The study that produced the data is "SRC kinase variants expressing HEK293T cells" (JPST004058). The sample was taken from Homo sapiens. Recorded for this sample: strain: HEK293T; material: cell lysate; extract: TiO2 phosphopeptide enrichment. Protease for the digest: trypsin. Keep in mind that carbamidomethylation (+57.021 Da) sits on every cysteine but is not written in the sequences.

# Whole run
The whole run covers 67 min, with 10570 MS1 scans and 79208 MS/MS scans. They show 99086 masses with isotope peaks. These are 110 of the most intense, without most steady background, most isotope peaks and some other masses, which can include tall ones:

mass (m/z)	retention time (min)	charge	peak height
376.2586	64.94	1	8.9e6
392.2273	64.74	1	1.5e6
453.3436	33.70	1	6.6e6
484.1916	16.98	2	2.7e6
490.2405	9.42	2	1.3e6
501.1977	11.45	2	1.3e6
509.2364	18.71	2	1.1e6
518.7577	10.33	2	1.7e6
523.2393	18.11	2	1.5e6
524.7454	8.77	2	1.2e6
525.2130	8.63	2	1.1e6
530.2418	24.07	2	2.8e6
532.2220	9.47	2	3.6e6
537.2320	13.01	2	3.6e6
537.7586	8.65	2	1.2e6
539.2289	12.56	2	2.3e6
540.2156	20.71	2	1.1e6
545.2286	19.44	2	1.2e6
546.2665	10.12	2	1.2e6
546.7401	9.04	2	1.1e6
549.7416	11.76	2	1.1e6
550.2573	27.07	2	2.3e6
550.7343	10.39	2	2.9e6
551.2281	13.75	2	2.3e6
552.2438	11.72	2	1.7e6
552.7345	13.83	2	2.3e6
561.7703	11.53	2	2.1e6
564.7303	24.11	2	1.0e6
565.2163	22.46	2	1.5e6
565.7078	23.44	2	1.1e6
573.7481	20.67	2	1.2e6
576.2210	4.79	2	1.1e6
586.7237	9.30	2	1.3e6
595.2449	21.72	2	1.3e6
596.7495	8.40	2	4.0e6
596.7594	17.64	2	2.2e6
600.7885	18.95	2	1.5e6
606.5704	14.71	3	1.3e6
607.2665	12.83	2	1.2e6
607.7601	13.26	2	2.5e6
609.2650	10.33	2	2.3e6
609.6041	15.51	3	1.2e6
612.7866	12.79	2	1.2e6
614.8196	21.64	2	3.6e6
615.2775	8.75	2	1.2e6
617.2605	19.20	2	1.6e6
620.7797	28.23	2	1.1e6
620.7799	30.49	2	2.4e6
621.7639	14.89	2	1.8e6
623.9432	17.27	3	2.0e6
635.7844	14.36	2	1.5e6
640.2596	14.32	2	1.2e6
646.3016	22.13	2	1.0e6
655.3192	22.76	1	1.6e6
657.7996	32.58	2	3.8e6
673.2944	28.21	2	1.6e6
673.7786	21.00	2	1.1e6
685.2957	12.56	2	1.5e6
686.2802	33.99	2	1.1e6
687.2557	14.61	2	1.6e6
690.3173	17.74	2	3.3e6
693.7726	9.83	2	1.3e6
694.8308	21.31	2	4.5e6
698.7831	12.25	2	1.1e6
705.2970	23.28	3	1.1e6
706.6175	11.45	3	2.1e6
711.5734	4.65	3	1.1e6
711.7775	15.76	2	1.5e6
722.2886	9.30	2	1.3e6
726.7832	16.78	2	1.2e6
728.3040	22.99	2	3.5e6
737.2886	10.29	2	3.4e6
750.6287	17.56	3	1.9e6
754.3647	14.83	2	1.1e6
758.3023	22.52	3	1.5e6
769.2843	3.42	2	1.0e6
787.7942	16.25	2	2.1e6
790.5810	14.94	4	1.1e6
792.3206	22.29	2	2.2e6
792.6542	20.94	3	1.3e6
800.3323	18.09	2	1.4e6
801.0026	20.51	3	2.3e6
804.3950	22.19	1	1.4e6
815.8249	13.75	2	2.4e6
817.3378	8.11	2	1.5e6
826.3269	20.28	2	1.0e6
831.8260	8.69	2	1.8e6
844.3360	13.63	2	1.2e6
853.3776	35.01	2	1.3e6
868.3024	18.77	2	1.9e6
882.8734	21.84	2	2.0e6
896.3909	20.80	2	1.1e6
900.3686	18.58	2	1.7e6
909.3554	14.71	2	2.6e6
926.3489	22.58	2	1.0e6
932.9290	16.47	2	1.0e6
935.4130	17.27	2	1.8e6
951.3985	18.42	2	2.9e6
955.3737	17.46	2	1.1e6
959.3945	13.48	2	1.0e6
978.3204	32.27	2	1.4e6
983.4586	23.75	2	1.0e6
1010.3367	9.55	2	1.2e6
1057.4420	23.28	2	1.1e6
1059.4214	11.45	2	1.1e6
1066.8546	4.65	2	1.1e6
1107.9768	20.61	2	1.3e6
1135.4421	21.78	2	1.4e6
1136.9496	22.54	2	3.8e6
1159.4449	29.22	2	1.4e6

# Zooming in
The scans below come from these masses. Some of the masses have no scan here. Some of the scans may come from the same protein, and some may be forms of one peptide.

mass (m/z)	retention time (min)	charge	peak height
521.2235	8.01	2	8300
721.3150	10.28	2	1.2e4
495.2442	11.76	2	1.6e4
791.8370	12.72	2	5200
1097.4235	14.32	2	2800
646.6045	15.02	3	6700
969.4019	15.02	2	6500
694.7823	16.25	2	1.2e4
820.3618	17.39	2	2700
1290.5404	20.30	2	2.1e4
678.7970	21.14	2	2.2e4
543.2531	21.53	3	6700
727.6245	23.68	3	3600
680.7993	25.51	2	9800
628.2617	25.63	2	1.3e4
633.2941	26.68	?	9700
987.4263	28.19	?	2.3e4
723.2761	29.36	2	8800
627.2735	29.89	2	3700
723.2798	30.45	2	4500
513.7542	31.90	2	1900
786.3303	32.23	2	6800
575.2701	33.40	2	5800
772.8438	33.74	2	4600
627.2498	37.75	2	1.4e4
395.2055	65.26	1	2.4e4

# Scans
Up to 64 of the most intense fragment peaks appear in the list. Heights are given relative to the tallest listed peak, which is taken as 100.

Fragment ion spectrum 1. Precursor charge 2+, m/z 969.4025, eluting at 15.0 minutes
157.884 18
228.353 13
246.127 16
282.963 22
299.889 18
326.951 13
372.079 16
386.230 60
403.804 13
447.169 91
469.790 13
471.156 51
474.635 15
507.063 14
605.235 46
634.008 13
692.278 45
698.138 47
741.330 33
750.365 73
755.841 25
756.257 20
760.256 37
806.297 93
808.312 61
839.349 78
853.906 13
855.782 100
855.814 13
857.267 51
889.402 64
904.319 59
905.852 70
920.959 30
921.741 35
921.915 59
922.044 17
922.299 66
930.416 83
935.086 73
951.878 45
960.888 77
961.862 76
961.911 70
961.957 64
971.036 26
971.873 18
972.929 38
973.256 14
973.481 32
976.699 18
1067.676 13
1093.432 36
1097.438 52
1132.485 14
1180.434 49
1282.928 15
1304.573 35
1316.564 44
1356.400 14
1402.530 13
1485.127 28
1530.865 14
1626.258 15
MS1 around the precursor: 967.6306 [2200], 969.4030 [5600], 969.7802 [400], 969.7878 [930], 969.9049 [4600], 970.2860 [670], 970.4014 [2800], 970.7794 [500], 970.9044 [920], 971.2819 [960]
Sequence: KTGVAGEDMQDNSGTY(+79.97)GK - 0.90
Protein: Protein kinase C delta type (PRKCD, Q05655)
Ion assignments: y3 = 447.17, y5 = 605.24, y6 = 692.28, b8-NH3 = 741.33, y7 = 806.30, b9 = 889.40, y8-NH3 = 904.32, precursor-NH3++ = 960.89, b11 = 1132.49, y10 = 1180.43, b13-NH3 = 1316.56

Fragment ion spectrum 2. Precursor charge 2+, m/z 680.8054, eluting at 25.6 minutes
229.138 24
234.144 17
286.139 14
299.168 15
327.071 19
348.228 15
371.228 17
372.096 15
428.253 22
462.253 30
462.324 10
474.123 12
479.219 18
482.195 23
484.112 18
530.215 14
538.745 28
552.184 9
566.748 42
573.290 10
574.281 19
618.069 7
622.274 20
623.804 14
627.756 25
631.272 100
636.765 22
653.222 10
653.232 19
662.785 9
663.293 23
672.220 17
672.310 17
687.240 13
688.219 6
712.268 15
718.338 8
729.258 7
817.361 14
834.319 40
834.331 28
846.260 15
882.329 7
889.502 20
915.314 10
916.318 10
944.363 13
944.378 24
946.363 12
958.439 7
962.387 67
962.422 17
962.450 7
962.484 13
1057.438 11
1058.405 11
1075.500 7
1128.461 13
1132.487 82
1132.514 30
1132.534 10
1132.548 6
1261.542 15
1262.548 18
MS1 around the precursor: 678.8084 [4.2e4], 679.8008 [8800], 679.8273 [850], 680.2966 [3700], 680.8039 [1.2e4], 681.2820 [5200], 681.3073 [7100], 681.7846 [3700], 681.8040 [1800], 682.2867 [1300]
Sequence: VEGIQY(+79.97)EDISK - 0.99
Protein: DNA/RNA-binding protein KIN17 (KIN, O60870)
Ion assignments: y2 = 234.14, b3 = 286.14, y4 = 462.25, y9++ = 566.75, y5-H2O = 573.29, y5-NH3 = 574.28, y10-H2O++ = 622.27, y10++ = 631.27, y6 = 834.33, b7-NH3 = 882.33, y7-H2O = 944.38, y7 = 962.39, y9 = 1132.49, y10 = 1261.54, y10 isotope = 1262.55

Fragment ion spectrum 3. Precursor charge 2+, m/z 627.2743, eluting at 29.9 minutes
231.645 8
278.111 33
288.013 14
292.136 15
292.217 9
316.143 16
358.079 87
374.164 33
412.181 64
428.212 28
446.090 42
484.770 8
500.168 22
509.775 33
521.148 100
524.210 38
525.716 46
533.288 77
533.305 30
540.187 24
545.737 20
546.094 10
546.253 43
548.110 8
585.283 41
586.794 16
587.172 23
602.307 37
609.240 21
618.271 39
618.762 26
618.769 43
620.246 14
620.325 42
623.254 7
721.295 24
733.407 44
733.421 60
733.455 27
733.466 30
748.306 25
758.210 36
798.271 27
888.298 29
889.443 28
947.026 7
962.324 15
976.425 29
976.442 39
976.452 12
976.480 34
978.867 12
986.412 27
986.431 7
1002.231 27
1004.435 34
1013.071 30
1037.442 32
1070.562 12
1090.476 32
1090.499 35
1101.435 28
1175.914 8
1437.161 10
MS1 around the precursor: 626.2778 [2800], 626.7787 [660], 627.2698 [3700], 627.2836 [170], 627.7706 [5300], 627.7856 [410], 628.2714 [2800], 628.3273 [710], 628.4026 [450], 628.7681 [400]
Sequence: YNY(+79.97)LSLDSAK - 0.99
Protein: Unconventional myosin-Ib (MYO1B, O43795)
Ion assignments: b2 = 278.11, b3 = 521.15, y5 = 533.29, y9++ = 545.74, y6-H2O = 602.31, precursor-H2O++ = 618.27, precursor-NH3++ = 618.76, precursor-H2O++ isotope = 618.77, y6 = 620.33, y7 = 733.41, y8 = 976.44, y9 = 1090.48

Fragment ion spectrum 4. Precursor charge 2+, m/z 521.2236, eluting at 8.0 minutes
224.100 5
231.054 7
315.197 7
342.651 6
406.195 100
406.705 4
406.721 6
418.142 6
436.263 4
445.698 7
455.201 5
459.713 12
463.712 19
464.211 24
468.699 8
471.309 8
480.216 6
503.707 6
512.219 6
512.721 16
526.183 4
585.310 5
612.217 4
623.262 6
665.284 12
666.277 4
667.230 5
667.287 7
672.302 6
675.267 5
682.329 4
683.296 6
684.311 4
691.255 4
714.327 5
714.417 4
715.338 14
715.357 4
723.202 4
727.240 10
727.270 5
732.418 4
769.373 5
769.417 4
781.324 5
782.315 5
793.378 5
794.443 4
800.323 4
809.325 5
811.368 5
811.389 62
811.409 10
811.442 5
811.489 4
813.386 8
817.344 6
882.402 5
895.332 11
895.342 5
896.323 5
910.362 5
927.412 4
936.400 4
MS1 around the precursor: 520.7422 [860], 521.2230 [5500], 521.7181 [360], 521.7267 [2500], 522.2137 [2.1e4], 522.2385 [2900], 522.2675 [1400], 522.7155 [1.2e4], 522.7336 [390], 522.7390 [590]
Sequence: DDPY(+79.97)RPAK - 0.99
Protein: Serine/threonine-protein kinase RIO3 (RIOK3, O14730)
Ion assignments: y3 = 315.20, y6++ = 406.20, y7-NH3++ = 455.20, y7++ = 463.71, y4 = 471.31, precursor-H2O++ = 512.22, int(DPY(+79.97)R) = 612.22, y5 = 714.33, b5 = 727.24, y6 = 811.39, b7 = 895.33

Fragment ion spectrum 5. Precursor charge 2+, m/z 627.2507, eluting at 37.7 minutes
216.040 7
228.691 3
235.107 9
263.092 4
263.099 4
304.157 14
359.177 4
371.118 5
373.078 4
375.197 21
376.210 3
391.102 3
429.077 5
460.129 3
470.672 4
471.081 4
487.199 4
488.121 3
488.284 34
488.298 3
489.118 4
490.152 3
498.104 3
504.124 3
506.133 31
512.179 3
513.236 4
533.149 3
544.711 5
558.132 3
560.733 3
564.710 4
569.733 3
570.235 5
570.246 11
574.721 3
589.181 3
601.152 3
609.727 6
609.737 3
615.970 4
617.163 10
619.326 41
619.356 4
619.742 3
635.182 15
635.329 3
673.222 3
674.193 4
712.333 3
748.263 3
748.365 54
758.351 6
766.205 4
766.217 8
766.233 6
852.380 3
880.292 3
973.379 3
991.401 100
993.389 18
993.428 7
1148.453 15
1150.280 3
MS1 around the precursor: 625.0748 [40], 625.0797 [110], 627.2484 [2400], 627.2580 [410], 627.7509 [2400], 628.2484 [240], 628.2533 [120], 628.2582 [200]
Sequence: DFY(+79.97)EMLAER - 0.99
Protein: Msx2-interacting protein (SPEN, Q96T58)
Ion assignments: immonium Y(ph) = 216.04, a2 = 235.11, b2 = 263.10, y2 = 304.16, int(Y(+79.97)E) = 373.08, y3 = 375.20, y7-H2O++ = 487.20, b3-H2O = 488.12, y4 = 488.28, int(Y(+79.97)EM) = 504.12, b3 = 506.13, y8-H2O++ = 560.73, y8++ = 569.73, b4-H2O = 617.16, y5 = 619.33, b4 = 635.18, y6 = 748.37, b5 = 766.22, y7-H2O = 973.38, y7 = 991.40

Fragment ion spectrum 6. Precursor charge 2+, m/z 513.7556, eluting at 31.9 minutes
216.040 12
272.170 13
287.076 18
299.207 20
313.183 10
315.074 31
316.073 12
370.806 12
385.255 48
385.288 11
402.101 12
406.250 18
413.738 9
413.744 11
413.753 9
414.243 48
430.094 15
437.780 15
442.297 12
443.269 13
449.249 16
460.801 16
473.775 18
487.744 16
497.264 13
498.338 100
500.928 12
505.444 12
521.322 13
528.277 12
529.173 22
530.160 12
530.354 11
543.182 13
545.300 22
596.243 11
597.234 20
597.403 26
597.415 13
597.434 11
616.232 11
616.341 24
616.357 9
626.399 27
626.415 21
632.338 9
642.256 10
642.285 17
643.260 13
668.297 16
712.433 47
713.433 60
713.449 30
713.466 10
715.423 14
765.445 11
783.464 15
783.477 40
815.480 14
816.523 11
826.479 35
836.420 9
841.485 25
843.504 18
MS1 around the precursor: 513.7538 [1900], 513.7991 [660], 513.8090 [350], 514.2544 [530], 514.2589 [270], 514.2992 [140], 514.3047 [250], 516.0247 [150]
Sequence: Y(+79.97)ADVIIPR - 0.99
Protein: Uridine-cytidine kinase 2 (UCK2, Q9BZX2) (or a close relative)
Ion assignments: a1 = 216.04, y2 = 272.17, a2 = 287.08, y5++ = 299.21, b2 = 315.07, y3 = 385.26, a3 = 402.10, b3 = 430.09, y4 = 498.34, b4 = 529.17, y5 = 597.40, b5 = 642.26, y6 = 712.43, y7 = 783.48

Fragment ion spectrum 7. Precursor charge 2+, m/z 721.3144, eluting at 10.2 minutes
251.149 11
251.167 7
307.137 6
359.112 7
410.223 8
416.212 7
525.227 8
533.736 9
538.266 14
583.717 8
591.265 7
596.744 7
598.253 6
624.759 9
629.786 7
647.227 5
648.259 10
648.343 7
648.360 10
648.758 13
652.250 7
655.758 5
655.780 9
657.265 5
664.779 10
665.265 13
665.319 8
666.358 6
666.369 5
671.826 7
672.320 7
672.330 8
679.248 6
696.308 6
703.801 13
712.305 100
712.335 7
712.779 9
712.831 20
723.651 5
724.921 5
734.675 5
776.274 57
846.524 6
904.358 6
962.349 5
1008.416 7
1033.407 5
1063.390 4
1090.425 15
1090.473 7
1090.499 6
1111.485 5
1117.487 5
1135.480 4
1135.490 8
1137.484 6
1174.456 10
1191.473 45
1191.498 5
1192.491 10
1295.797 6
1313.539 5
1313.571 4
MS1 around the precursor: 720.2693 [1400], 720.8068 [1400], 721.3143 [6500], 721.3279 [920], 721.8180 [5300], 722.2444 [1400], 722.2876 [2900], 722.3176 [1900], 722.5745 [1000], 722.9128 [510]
Sequence: IHTGEKPY(+79.97)ECK - 0.60 / LHTGEKPY(+79.97)ECK - 0.35
Protein: Zinc finger protein 121 (ZNF121, P58317) (or a close relative)
Ion assignments for the first candidate: b2 = 251.15, int(TGEK) = 416.21, b5 = 538.27, b10++ = 648.26, b6-H2O = 648.34, b10++ isotope = 648.76, y10-H2O++ = 655.76, y10++ = 664.78, b6 = 666.36, precursor-H3PO4++ = 672.32, precursor-H2O++ = 712.31, y5 = 776.27, y6 = 904.36, y7 = 1033.41, y8 = 1090.43, b9-H2O = 1117.49, b9 = 1135.48, y9-NH3 = 1174.46, y9 = 1191.47

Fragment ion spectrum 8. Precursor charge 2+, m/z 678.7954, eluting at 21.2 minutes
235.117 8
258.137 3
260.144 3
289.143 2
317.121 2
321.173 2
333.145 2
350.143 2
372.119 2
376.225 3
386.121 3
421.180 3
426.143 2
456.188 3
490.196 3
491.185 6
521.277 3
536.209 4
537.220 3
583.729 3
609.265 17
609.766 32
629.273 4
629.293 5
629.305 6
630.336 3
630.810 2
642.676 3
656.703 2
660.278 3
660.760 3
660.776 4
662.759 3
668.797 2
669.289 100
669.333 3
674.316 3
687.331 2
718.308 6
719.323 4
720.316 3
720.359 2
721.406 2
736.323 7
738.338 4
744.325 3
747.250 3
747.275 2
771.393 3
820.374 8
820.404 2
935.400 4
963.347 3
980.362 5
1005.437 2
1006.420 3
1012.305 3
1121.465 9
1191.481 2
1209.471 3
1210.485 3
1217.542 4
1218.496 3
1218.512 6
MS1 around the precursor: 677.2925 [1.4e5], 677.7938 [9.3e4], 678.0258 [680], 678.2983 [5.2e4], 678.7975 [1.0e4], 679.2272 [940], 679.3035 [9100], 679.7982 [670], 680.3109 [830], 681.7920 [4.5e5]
Sequence: no reliable match

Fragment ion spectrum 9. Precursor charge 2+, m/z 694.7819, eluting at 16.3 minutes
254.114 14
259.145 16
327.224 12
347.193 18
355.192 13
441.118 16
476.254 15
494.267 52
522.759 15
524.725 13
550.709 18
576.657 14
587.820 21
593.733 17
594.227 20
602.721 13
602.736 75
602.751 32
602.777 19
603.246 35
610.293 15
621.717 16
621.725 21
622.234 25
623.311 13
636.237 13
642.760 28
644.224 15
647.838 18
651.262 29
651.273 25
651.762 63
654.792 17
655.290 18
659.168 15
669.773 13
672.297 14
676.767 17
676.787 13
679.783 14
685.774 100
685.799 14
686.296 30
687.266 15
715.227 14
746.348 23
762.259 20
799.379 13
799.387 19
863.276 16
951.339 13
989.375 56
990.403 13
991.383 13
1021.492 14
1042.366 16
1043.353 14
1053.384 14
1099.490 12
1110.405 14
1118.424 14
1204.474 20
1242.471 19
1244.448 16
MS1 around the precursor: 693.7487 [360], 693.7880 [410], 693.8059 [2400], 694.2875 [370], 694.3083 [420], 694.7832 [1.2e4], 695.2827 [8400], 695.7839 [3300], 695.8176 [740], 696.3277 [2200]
Sequence: SPSQY(+79.97)HDFAEK - 0.99
Protein: Transcription factor 20 (TCF20, Q9UGU0)
Ion assignments: b3-H2O = 254.11, y3 = 347.19, y4-H2O = 476.25, y4 = 494.27, y8-NH3++ = 550.71, y9-H2O++ = 593.73, y9-NH3++ = 594.23, y9++ = 602.74, b10++ = 621.73, y10-NH3++ = 642.76, y10++ = 651.26, precursor-H2O++ = 685.77, y6 = 746.35, b6-H2O = 762.26, y7 = 989.38, b8 = 1042.37, y9 = 1204.47

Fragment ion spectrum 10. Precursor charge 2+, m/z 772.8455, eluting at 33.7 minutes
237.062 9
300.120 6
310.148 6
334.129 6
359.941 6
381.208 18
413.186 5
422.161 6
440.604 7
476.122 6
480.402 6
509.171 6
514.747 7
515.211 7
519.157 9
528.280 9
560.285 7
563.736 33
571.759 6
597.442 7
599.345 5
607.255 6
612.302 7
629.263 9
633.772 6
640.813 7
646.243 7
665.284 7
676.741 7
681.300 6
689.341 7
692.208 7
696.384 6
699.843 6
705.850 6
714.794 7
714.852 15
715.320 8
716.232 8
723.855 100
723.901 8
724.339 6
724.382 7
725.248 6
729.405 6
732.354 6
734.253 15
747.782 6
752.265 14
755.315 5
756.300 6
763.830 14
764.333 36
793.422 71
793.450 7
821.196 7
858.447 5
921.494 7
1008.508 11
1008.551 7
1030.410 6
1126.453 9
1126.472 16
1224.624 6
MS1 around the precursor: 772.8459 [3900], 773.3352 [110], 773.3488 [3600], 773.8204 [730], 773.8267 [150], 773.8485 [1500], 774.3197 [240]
Sequence: S(+79.97)PGNTSQPPAFFSK - 0.98
Protein: Nuclear receptor corepressor 2 (NCOR2, Q9Y618)
Ion assignments: a2 = 237.06, y3 = 381.21, b5-H2O = 519.16, y4 = 528.28, int(PPAFF) = 560.29, y11++ = 612.30, y12++ = 640.81, y13++ = 689.34, precursor-H3PO4++ = 723.86, b7-H2O = 734.25, b7 = 752.27, precursor-H2O++ = 763.83, precursor-NH3++ = 764.33, y7 = 793.42, y8 = 921.49, y9 = 1008.51

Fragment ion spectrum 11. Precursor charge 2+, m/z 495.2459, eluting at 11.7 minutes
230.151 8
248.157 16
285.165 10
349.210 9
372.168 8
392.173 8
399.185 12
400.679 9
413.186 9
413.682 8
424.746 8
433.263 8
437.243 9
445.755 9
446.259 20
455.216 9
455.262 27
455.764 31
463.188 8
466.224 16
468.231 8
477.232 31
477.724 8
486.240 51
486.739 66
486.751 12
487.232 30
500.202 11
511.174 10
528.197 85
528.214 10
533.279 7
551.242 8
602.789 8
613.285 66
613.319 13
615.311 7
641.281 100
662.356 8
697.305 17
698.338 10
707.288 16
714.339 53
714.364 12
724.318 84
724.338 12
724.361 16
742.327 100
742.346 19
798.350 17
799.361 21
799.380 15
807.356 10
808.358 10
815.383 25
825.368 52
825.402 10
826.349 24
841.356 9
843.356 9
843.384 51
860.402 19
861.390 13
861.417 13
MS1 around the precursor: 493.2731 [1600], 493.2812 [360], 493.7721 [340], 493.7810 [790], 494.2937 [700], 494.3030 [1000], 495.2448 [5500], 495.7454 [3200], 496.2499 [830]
Sequence: RQY(+79.97)LTTK - 0.95
Protein: tRNA-dihydrouridine(47) synthase [NAD(P)(+)]-like (DUS3L, Q96G46)
Ion assignments: y2-H2O = 230.15, y2 = 248.16, b2 = 285.17, y3 = 349.21, b6-H2O++ = 413.19, b6-NH3++ = 413.68, precursor-H3PO4++ = 446.26, precursor-H2O++ = 486.24, precursor-NH3++ = 486.74, a3 = 500.20, b3-NH3 = 511.17, b3 = 528.20, a4 = 613.29, b4 = 641.28, a5 = 714.34, b5-H2O = 724.32, b5 = 742.33, y6-H2O = 815.38, b6-H2O = 825.37, b6-NH3 = 826.35, b6 = 843.38

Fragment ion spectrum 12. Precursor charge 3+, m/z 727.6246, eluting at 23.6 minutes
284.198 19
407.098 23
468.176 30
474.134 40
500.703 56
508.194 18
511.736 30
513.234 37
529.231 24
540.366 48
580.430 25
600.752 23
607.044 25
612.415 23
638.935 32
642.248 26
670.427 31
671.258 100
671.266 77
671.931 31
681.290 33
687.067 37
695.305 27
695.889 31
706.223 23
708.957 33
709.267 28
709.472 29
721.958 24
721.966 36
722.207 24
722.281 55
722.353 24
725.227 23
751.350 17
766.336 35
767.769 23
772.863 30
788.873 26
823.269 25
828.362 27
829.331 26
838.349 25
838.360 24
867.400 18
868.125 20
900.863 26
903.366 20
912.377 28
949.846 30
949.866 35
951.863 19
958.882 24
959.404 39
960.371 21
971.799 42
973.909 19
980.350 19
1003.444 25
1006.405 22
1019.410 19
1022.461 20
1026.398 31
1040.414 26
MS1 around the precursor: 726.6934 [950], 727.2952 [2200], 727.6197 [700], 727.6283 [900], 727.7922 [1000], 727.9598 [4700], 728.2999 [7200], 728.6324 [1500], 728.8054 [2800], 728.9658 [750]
Sequence: TYYES(+79.97)VRT(+79.97)PGTYPEDSR - 0.35 / TYYESVRT(+79.97)PGT(+79.97)YPEDSR - 0.15 / TYYES(+79.97)VRTPGT(+79.97)YPEDSR - 0.15 / TYY(+79.97)ESVRT(+79.97)PGTYPEDSR - 0.05 / other - 0.30
Protein: Msx2-interacting protein (SPEN, Q96T58), if the peptide is right
Ion assignments for the first candidate: y11-NH3++ = 671.27, b5-H2O = 706.22, precursor-NH3+++ = 721.96, y6 = 766.34, y14-H3PO4++ = 828.36, b13-H2O++ = 829.33, y7 = 867.40, y15-H2O++ = 949.87, b15-NH3++ = 951.86, y15++ = 958.88, b15++ = 960.37, y9-H2O = 1003.44, y16++ = 1040.41

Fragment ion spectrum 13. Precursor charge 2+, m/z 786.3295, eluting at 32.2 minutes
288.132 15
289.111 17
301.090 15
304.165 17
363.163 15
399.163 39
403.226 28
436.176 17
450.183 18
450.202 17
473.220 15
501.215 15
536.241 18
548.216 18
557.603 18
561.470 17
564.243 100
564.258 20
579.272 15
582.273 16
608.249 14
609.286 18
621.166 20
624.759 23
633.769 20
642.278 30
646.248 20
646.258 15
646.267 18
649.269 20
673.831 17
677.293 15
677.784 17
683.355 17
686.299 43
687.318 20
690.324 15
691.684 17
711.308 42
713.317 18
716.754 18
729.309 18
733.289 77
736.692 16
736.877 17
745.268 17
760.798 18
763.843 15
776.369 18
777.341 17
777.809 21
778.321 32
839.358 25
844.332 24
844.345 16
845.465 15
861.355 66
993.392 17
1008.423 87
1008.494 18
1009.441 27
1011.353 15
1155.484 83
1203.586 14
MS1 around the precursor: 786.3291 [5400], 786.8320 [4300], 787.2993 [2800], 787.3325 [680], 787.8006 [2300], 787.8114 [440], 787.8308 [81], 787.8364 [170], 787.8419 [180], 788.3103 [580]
Sequence: NSSQFFQSY(+79.97)VER - 0.99
Protein: Cytoskeleton-associated protein 5 (CKAP5, Q14008)
Ion assignments: b3 = 289.11, y2 = 304.17, int(SQF) = 363.16, b4-H2O = 399.16, y3 = 403.23, b5 = 564.24, y9-NH3++ = 633.77, y9++ = 642.28, y4 = 646.26, b6 = 711.31, y11++ = 729.31, y5 = 733.29, precursor-NH3++ = 777.81, b7 = 839.36, y6-NH3 = 844.33, y6 = 861.36, y7 = 1008.42, y8 = 1155.48

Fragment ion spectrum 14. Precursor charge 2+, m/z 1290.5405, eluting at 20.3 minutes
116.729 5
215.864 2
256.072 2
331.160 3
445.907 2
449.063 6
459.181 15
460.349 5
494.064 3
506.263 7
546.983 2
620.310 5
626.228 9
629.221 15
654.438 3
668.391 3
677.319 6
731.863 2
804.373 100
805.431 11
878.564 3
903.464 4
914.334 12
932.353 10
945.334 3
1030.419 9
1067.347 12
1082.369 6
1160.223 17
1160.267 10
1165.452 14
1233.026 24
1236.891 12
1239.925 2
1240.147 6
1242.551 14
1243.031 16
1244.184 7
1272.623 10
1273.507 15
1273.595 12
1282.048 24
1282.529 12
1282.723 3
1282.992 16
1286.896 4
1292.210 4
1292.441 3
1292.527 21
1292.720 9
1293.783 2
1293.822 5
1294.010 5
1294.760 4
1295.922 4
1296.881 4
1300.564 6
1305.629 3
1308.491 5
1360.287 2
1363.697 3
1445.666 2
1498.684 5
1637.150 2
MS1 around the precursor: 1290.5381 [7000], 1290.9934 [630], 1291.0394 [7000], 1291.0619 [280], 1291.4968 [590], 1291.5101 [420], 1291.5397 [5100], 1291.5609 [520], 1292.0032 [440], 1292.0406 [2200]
Sequence: QENSSNSS(+79.97)PAPEPNSAVPSDGTEAK - 0.35 / QENSSNS(+79.97)SPAPEPNSAVPSDGTEAK - 0.15 / QENSS(+79.97)NSSPAPEPNSAVPSDGTEAK - 0.05 / other - 0.45
Protein: B-cell CLL/lymphoma 7 protein family member A (BCL7A, Q4VC05), if the peptide is right
Ion assignments for the first candidate: b4 = 459.18, y8 = 804.37, b10 = 1082.37, y13 = 1272.62, precursor-NH3++ = 1282.05, b12 = 1308.49, y15 = 1498.68

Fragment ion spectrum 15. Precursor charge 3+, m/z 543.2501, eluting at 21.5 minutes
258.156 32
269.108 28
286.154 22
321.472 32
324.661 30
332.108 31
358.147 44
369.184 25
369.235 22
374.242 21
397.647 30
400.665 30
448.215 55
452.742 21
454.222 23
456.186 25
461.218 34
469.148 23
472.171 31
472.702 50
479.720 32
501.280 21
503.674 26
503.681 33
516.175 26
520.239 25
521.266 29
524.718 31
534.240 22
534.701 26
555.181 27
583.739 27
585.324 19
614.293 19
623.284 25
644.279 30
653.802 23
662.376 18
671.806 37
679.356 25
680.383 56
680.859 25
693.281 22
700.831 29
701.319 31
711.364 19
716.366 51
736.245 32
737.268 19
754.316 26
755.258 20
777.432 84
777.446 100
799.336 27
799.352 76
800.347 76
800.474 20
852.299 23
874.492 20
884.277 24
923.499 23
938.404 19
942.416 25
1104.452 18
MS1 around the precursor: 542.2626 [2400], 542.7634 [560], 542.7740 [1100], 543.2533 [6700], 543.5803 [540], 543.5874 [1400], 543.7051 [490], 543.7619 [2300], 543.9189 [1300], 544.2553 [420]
Sequence: GGGGGPAY(+79.97)GPPPSLHAR - 0.90
Protein: Msx2-interacting protein (SPEN, Q96T58)
Ion assignments: y11-H2O++ = 614.29, y11++ = 623.28, y6-H2O = 662.38, y12++ = 671.81, y6 = 680.38, b9-H2O = 736.25, y7 = 777.43, y8 = 874.49

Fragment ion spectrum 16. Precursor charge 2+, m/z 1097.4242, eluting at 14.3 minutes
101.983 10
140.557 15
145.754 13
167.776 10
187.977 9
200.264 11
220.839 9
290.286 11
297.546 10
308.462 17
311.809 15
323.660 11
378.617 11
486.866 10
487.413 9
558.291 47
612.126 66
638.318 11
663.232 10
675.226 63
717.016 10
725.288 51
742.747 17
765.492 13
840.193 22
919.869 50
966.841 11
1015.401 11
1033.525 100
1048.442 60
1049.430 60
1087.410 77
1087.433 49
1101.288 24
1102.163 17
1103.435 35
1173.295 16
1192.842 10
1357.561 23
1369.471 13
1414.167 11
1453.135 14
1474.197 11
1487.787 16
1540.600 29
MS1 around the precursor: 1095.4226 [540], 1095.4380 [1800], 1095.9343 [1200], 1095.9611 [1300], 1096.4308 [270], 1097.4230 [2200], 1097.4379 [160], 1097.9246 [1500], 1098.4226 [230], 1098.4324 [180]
Sequence: (-17.03)-QEDTENHPKT(+79.97)PES(+79.97)APENK - 0.60 / other - 0.40
Protein: Msx2-interacting protein (SPEN, Q96T58), if the peptide is right
Ion assignments: y5 = 558.29, y6 = 725.29, y15++ = 919.87, precursor-H3PO4++ = 1048.44, y11 = 1357.56

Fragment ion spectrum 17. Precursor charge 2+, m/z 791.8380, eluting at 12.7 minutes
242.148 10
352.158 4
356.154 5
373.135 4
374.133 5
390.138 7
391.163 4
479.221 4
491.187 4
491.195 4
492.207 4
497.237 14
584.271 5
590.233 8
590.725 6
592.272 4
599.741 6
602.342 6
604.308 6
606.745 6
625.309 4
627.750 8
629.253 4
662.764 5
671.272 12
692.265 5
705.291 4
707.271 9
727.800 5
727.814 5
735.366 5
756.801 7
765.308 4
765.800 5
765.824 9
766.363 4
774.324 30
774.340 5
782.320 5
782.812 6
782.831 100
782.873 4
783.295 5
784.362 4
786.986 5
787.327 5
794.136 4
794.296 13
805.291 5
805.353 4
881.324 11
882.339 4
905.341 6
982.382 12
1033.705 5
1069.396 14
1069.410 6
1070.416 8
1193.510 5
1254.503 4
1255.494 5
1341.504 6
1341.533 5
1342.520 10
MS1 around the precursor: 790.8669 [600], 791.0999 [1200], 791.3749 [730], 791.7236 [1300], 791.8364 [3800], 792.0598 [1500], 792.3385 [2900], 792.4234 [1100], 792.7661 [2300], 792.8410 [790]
Sequence: QLSGQSTSSDTTY(+79.97)K - 0.99
Protein: Transcription factor 20 (TCF20, Q9UGU0)
Ion assignments: b2 = 242.15, y2 = 390.14, y3 = 491.19, b5-NH3 = 497.24, b6-NH3 = 584.27, y10-H2O++ = 590.23, y10-NH3++ = 590.73, y11++ = 627.75, y12++ = 671.27, y5 = 707.27, y13++ = 727.80, precursor-H2O++ = 782.83, y6 = 794.30, y7 = 881.32, y8 = 982.38, y9 = 1069.41, y9 isotope = 1070.42, b12 = 1193.51, y11 = 1254.50, y12 = 1341.53

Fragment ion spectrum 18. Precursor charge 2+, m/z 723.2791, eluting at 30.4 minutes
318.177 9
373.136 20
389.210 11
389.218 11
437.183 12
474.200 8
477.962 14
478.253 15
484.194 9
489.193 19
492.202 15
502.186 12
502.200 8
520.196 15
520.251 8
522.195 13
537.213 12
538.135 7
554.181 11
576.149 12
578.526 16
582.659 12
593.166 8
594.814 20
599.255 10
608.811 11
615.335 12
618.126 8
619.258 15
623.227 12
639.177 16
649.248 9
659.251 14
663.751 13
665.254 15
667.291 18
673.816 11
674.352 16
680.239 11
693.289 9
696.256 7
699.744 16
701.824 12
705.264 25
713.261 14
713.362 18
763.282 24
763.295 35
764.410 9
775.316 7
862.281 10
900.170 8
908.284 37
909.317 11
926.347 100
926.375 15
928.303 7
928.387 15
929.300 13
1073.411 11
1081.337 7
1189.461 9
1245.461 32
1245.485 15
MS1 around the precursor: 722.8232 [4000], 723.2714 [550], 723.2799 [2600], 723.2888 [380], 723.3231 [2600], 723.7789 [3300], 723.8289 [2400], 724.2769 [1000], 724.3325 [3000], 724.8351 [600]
Sequence: EAGDFYY(+79.97)MAGNK - 0.99
Protein: Transcription factor 20 (TCF20, Q9UGU0)
Ion assignments: y3 = 318.18, b4 = 373.14, y4 = 389.22, b5-H2O = 502.20, b5 = 520.20, y5 = 520.25, y8++ = 537.21, int(YY(+79.97)M) = 538.14, y10++ = 623.23, b6-H2O = 665.25, y6 = 763.28, b7-H2O = 908.28, y7-NH3 = 909.32, y7 = 926.35, y8 = 1073.41, y10 = 1245.46

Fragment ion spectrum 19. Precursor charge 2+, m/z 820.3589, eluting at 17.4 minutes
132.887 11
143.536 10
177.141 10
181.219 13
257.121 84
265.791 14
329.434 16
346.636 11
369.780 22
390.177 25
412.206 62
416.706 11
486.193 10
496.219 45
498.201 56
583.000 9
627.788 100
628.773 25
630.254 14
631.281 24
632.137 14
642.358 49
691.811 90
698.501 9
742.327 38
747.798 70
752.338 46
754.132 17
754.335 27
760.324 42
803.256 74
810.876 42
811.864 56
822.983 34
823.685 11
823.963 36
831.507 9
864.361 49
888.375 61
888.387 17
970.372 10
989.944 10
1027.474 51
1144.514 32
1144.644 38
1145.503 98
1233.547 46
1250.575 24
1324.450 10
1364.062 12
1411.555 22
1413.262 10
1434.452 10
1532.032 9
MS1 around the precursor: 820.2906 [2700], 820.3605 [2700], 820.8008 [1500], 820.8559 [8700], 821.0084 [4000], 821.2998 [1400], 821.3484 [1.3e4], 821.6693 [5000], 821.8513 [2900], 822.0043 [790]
Sequence: (-17.03)-QQQQQQQEQLY(+79.97)K - 0.90
Protein: Protein PRRC2B (PRRC2B, Q5JSZ5)
Ion assignments: y3-NH3 = 486.19, b4 = 496.22, y9-H2O++ = 627.79, y4 = 631.28, y10-H2O++ = 691.81, y5-H2O = 742.33, b6 = 752.34, y5 = 760.32, y6 = 888.39, y8 = 1144.51, b10-NH3 = 1233.55, b10 = 1250.58

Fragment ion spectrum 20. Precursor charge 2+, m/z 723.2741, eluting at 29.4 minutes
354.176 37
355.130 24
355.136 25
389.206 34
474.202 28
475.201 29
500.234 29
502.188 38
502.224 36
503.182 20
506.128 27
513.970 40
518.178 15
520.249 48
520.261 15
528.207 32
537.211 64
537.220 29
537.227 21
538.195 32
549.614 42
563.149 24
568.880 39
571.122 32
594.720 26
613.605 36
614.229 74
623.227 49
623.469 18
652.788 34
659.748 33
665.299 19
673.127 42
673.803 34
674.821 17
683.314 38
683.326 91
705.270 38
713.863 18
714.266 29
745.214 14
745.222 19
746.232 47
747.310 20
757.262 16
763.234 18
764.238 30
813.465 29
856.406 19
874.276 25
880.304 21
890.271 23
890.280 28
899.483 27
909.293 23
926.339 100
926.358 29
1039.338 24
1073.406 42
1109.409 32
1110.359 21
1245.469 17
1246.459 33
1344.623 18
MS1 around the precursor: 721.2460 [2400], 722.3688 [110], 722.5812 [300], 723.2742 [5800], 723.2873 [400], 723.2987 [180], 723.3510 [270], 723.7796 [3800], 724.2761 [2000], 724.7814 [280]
Same precursor as scan 18. A modification may sit on another residue here, which would move the fragments between the two sites. The peaks in common include that scan's y5, y7, y8, y8++, y10 and y10++.
Sequence: EAGDFY(+79.97)YMAGNK - 0.99
Protein: Transcription factor 20 (TCF20, Q9UGU0)
Ion assignments: y4 = 389.21, b5-H2O = 502.19, int(DFY(+79.97)) = 506.13, y5 = 520.25, y8++ = 537.21, int(GDFY(+79.97)) = 563.15, y9++ = 594.72, y10-H2O++ = 614.23, y10++ = 623.23, y6 = 683.31, precursor-H2O++ = 714.27, b6-H2O = 745.22, b6 = 763.23, y7 = 926.34, y8 = 1073.41, b9-H2O = 1110.36, y10 = 1245.47

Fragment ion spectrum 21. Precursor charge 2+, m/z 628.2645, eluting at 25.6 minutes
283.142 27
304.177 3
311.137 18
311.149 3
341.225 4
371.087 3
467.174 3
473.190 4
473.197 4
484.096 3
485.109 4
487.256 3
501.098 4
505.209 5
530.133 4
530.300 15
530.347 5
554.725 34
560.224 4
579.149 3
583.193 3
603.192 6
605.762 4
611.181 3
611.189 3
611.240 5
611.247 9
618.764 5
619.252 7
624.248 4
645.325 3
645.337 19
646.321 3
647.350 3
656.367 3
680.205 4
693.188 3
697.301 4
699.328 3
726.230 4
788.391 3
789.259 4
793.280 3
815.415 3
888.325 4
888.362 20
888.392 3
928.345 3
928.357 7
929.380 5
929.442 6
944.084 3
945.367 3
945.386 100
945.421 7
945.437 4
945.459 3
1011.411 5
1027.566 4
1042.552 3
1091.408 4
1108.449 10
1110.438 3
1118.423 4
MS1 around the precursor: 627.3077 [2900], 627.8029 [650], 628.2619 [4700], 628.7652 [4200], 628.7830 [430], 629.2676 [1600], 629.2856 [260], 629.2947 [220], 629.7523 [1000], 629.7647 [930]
Sequence: FYGY(+79.97)DNLQR - 0.99
Protein: Homeobox protein Hox-D8 (HOXD8, P13378)
Ion assignments: a2 = 283.14, b2 = 311.14, y7++ = 473.20, int(GY(+79.97)DN) = 530.13, y4 = 530.30, y8++ = 554.73, int(YGY(+79.97)D) = 579.15, a4 = 583.19, b4 = 611.19, precursor-H2O++ = 619.25, y5 = 645.34, b5 = 726.23, y6 = 888.36, y7-NH3 = 928.36, y7 = 945.39, y8-NH3 = 1091.41, y8 = 1108.45

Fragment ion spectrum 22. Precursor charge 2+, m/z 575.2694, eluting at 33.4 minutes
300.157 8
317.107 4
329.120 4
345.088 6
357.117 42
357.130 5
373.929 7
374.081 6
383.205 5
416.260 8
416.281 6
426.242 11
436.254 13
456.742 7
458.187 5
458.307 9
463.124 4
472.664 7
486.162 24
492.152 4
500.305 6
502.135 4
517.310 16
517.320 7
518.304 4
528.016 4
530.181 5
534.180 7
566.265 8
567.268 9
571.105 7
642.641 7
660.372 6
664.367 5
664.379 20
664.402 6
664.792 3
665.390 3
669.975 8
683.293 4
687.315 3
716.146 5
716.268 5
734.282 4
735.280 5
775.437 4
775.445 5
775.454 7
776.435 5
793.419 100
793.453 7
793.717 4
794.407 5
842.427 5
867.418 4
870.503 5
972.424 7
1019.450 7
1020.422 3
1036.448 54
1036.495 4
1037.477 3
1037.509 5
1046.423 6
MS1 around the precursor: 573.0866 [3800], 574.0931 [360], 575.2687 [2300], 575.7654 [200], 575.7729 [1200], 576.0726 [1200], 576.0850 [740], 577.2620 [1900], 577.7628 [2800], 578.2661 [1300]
Sequence: IY(+79.97)EFTLQR - 0.99
Protein: Unconventional myosin-Ib (MYO1B, O43795)
Ion assignments: a2 = 329.12, b2 = 357.12, y3 = 416.26, b3 = 486.16, y4 = 517.31, precursor-H2O++ = 566.27, y5 = 664.38, b5-H2O = 716.27, b5 = 734.28, y6 = 793.42, y7 = 1036.45

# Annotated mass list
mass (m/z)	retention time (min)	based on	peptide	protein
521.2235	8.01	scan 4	DDPY(+79.97)RPAK	RIOK3
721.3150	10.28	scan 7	IHTGEKPY(+79.97)ECK (I or L uncertain)	ZNF121 (or a close relative)
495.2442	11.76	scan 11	RQY(+79.97)LTTK	DUS3L
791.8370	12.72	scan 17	QLSGQSTSSDTTY(+79.97)K	TCF20
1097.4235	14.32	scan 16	(-17.03)-QEDTENHPKT(+79.97)PES(+79.97)APENK (uncertain)	SPEN, if the peptide is right
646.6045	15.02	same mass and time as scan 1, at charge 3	KTGVAGEDMQDNSGTY(+79.97)GK	PRKCD
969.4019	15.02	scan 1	KTGVAGEDMQDNSGTY(+79.97)GK	PRKCD
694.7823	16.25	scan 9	SPSQY(+79.97)HDFAEK	TCF20
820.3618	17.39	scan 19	(-17.03)-QQQQQQQEQLY(+79.97)K	PRRC2B
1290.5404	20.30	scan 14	QENSSNSS(+79.97)PAPEPNSAVPSDGTEAK (only a guess)	BCL7A, if the peptide is right
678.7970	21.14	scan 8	unlabelled	-
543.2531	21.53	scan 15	GGGGGPAY(+79.97)GPPPSLHAR	SPEN
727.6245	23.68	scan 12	TYYES(+79.97)VRT(+79.97)PGTYPEDSR (only a guess)	SPEN, if the peptide is right
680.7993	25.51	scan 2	VEGIQY(+79.97)EDISK	KIN
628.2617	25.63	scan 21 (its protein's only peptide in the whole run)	FYGY(+79.97)DNLQR	HOXD8 (rests on one peptide)
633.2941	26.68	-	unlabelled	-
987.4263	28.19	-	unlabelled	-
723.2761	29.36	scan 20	EAGDFY(+79.97)YMAGNK	TCF20
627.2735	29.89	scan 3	YNY(+79.97)LSLDSAK	MYO1B
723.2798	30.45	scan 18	EAGDFYY(+79.97)MAGNK	TCF20
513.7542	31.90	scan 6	Y(+79.97)ADVIIPR	UCK2 (or a close relative)
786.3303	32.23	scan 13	NSSQFFQSY(+79.97)VER	CKAP5
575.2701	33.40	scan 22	IY(+79.97)EFTLQR	MYO1B
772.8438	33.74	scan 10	S(+79.97)PGNTSQPPAFFSK	NCOR2
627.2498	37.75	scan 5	DFY(+79.97)EMLAER	SPEN
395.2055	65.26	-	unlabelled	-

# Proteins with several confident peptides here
- Scans 3 and 22: 2 peptides of Unconventional myosin-Ib (MYO1B, O43795). These scans cover residues 232-241 and 869-876 of its 1136 residues.
- Scans 5 and 15: 2 peptides of Msx2-interacting protein (SPEN, Q96T58). These scans cover residues 109-125 and 608-616 of its 3664 residues. Scans 12 and 16 may belong here too.
- Scans 9, 17, 18 and 20: 3 peptides of Transcription factor 20 (TCF20, Q9UGU0). These scans cover residues 85-96, 536-549 and 1005-1015 of its 1960 residues.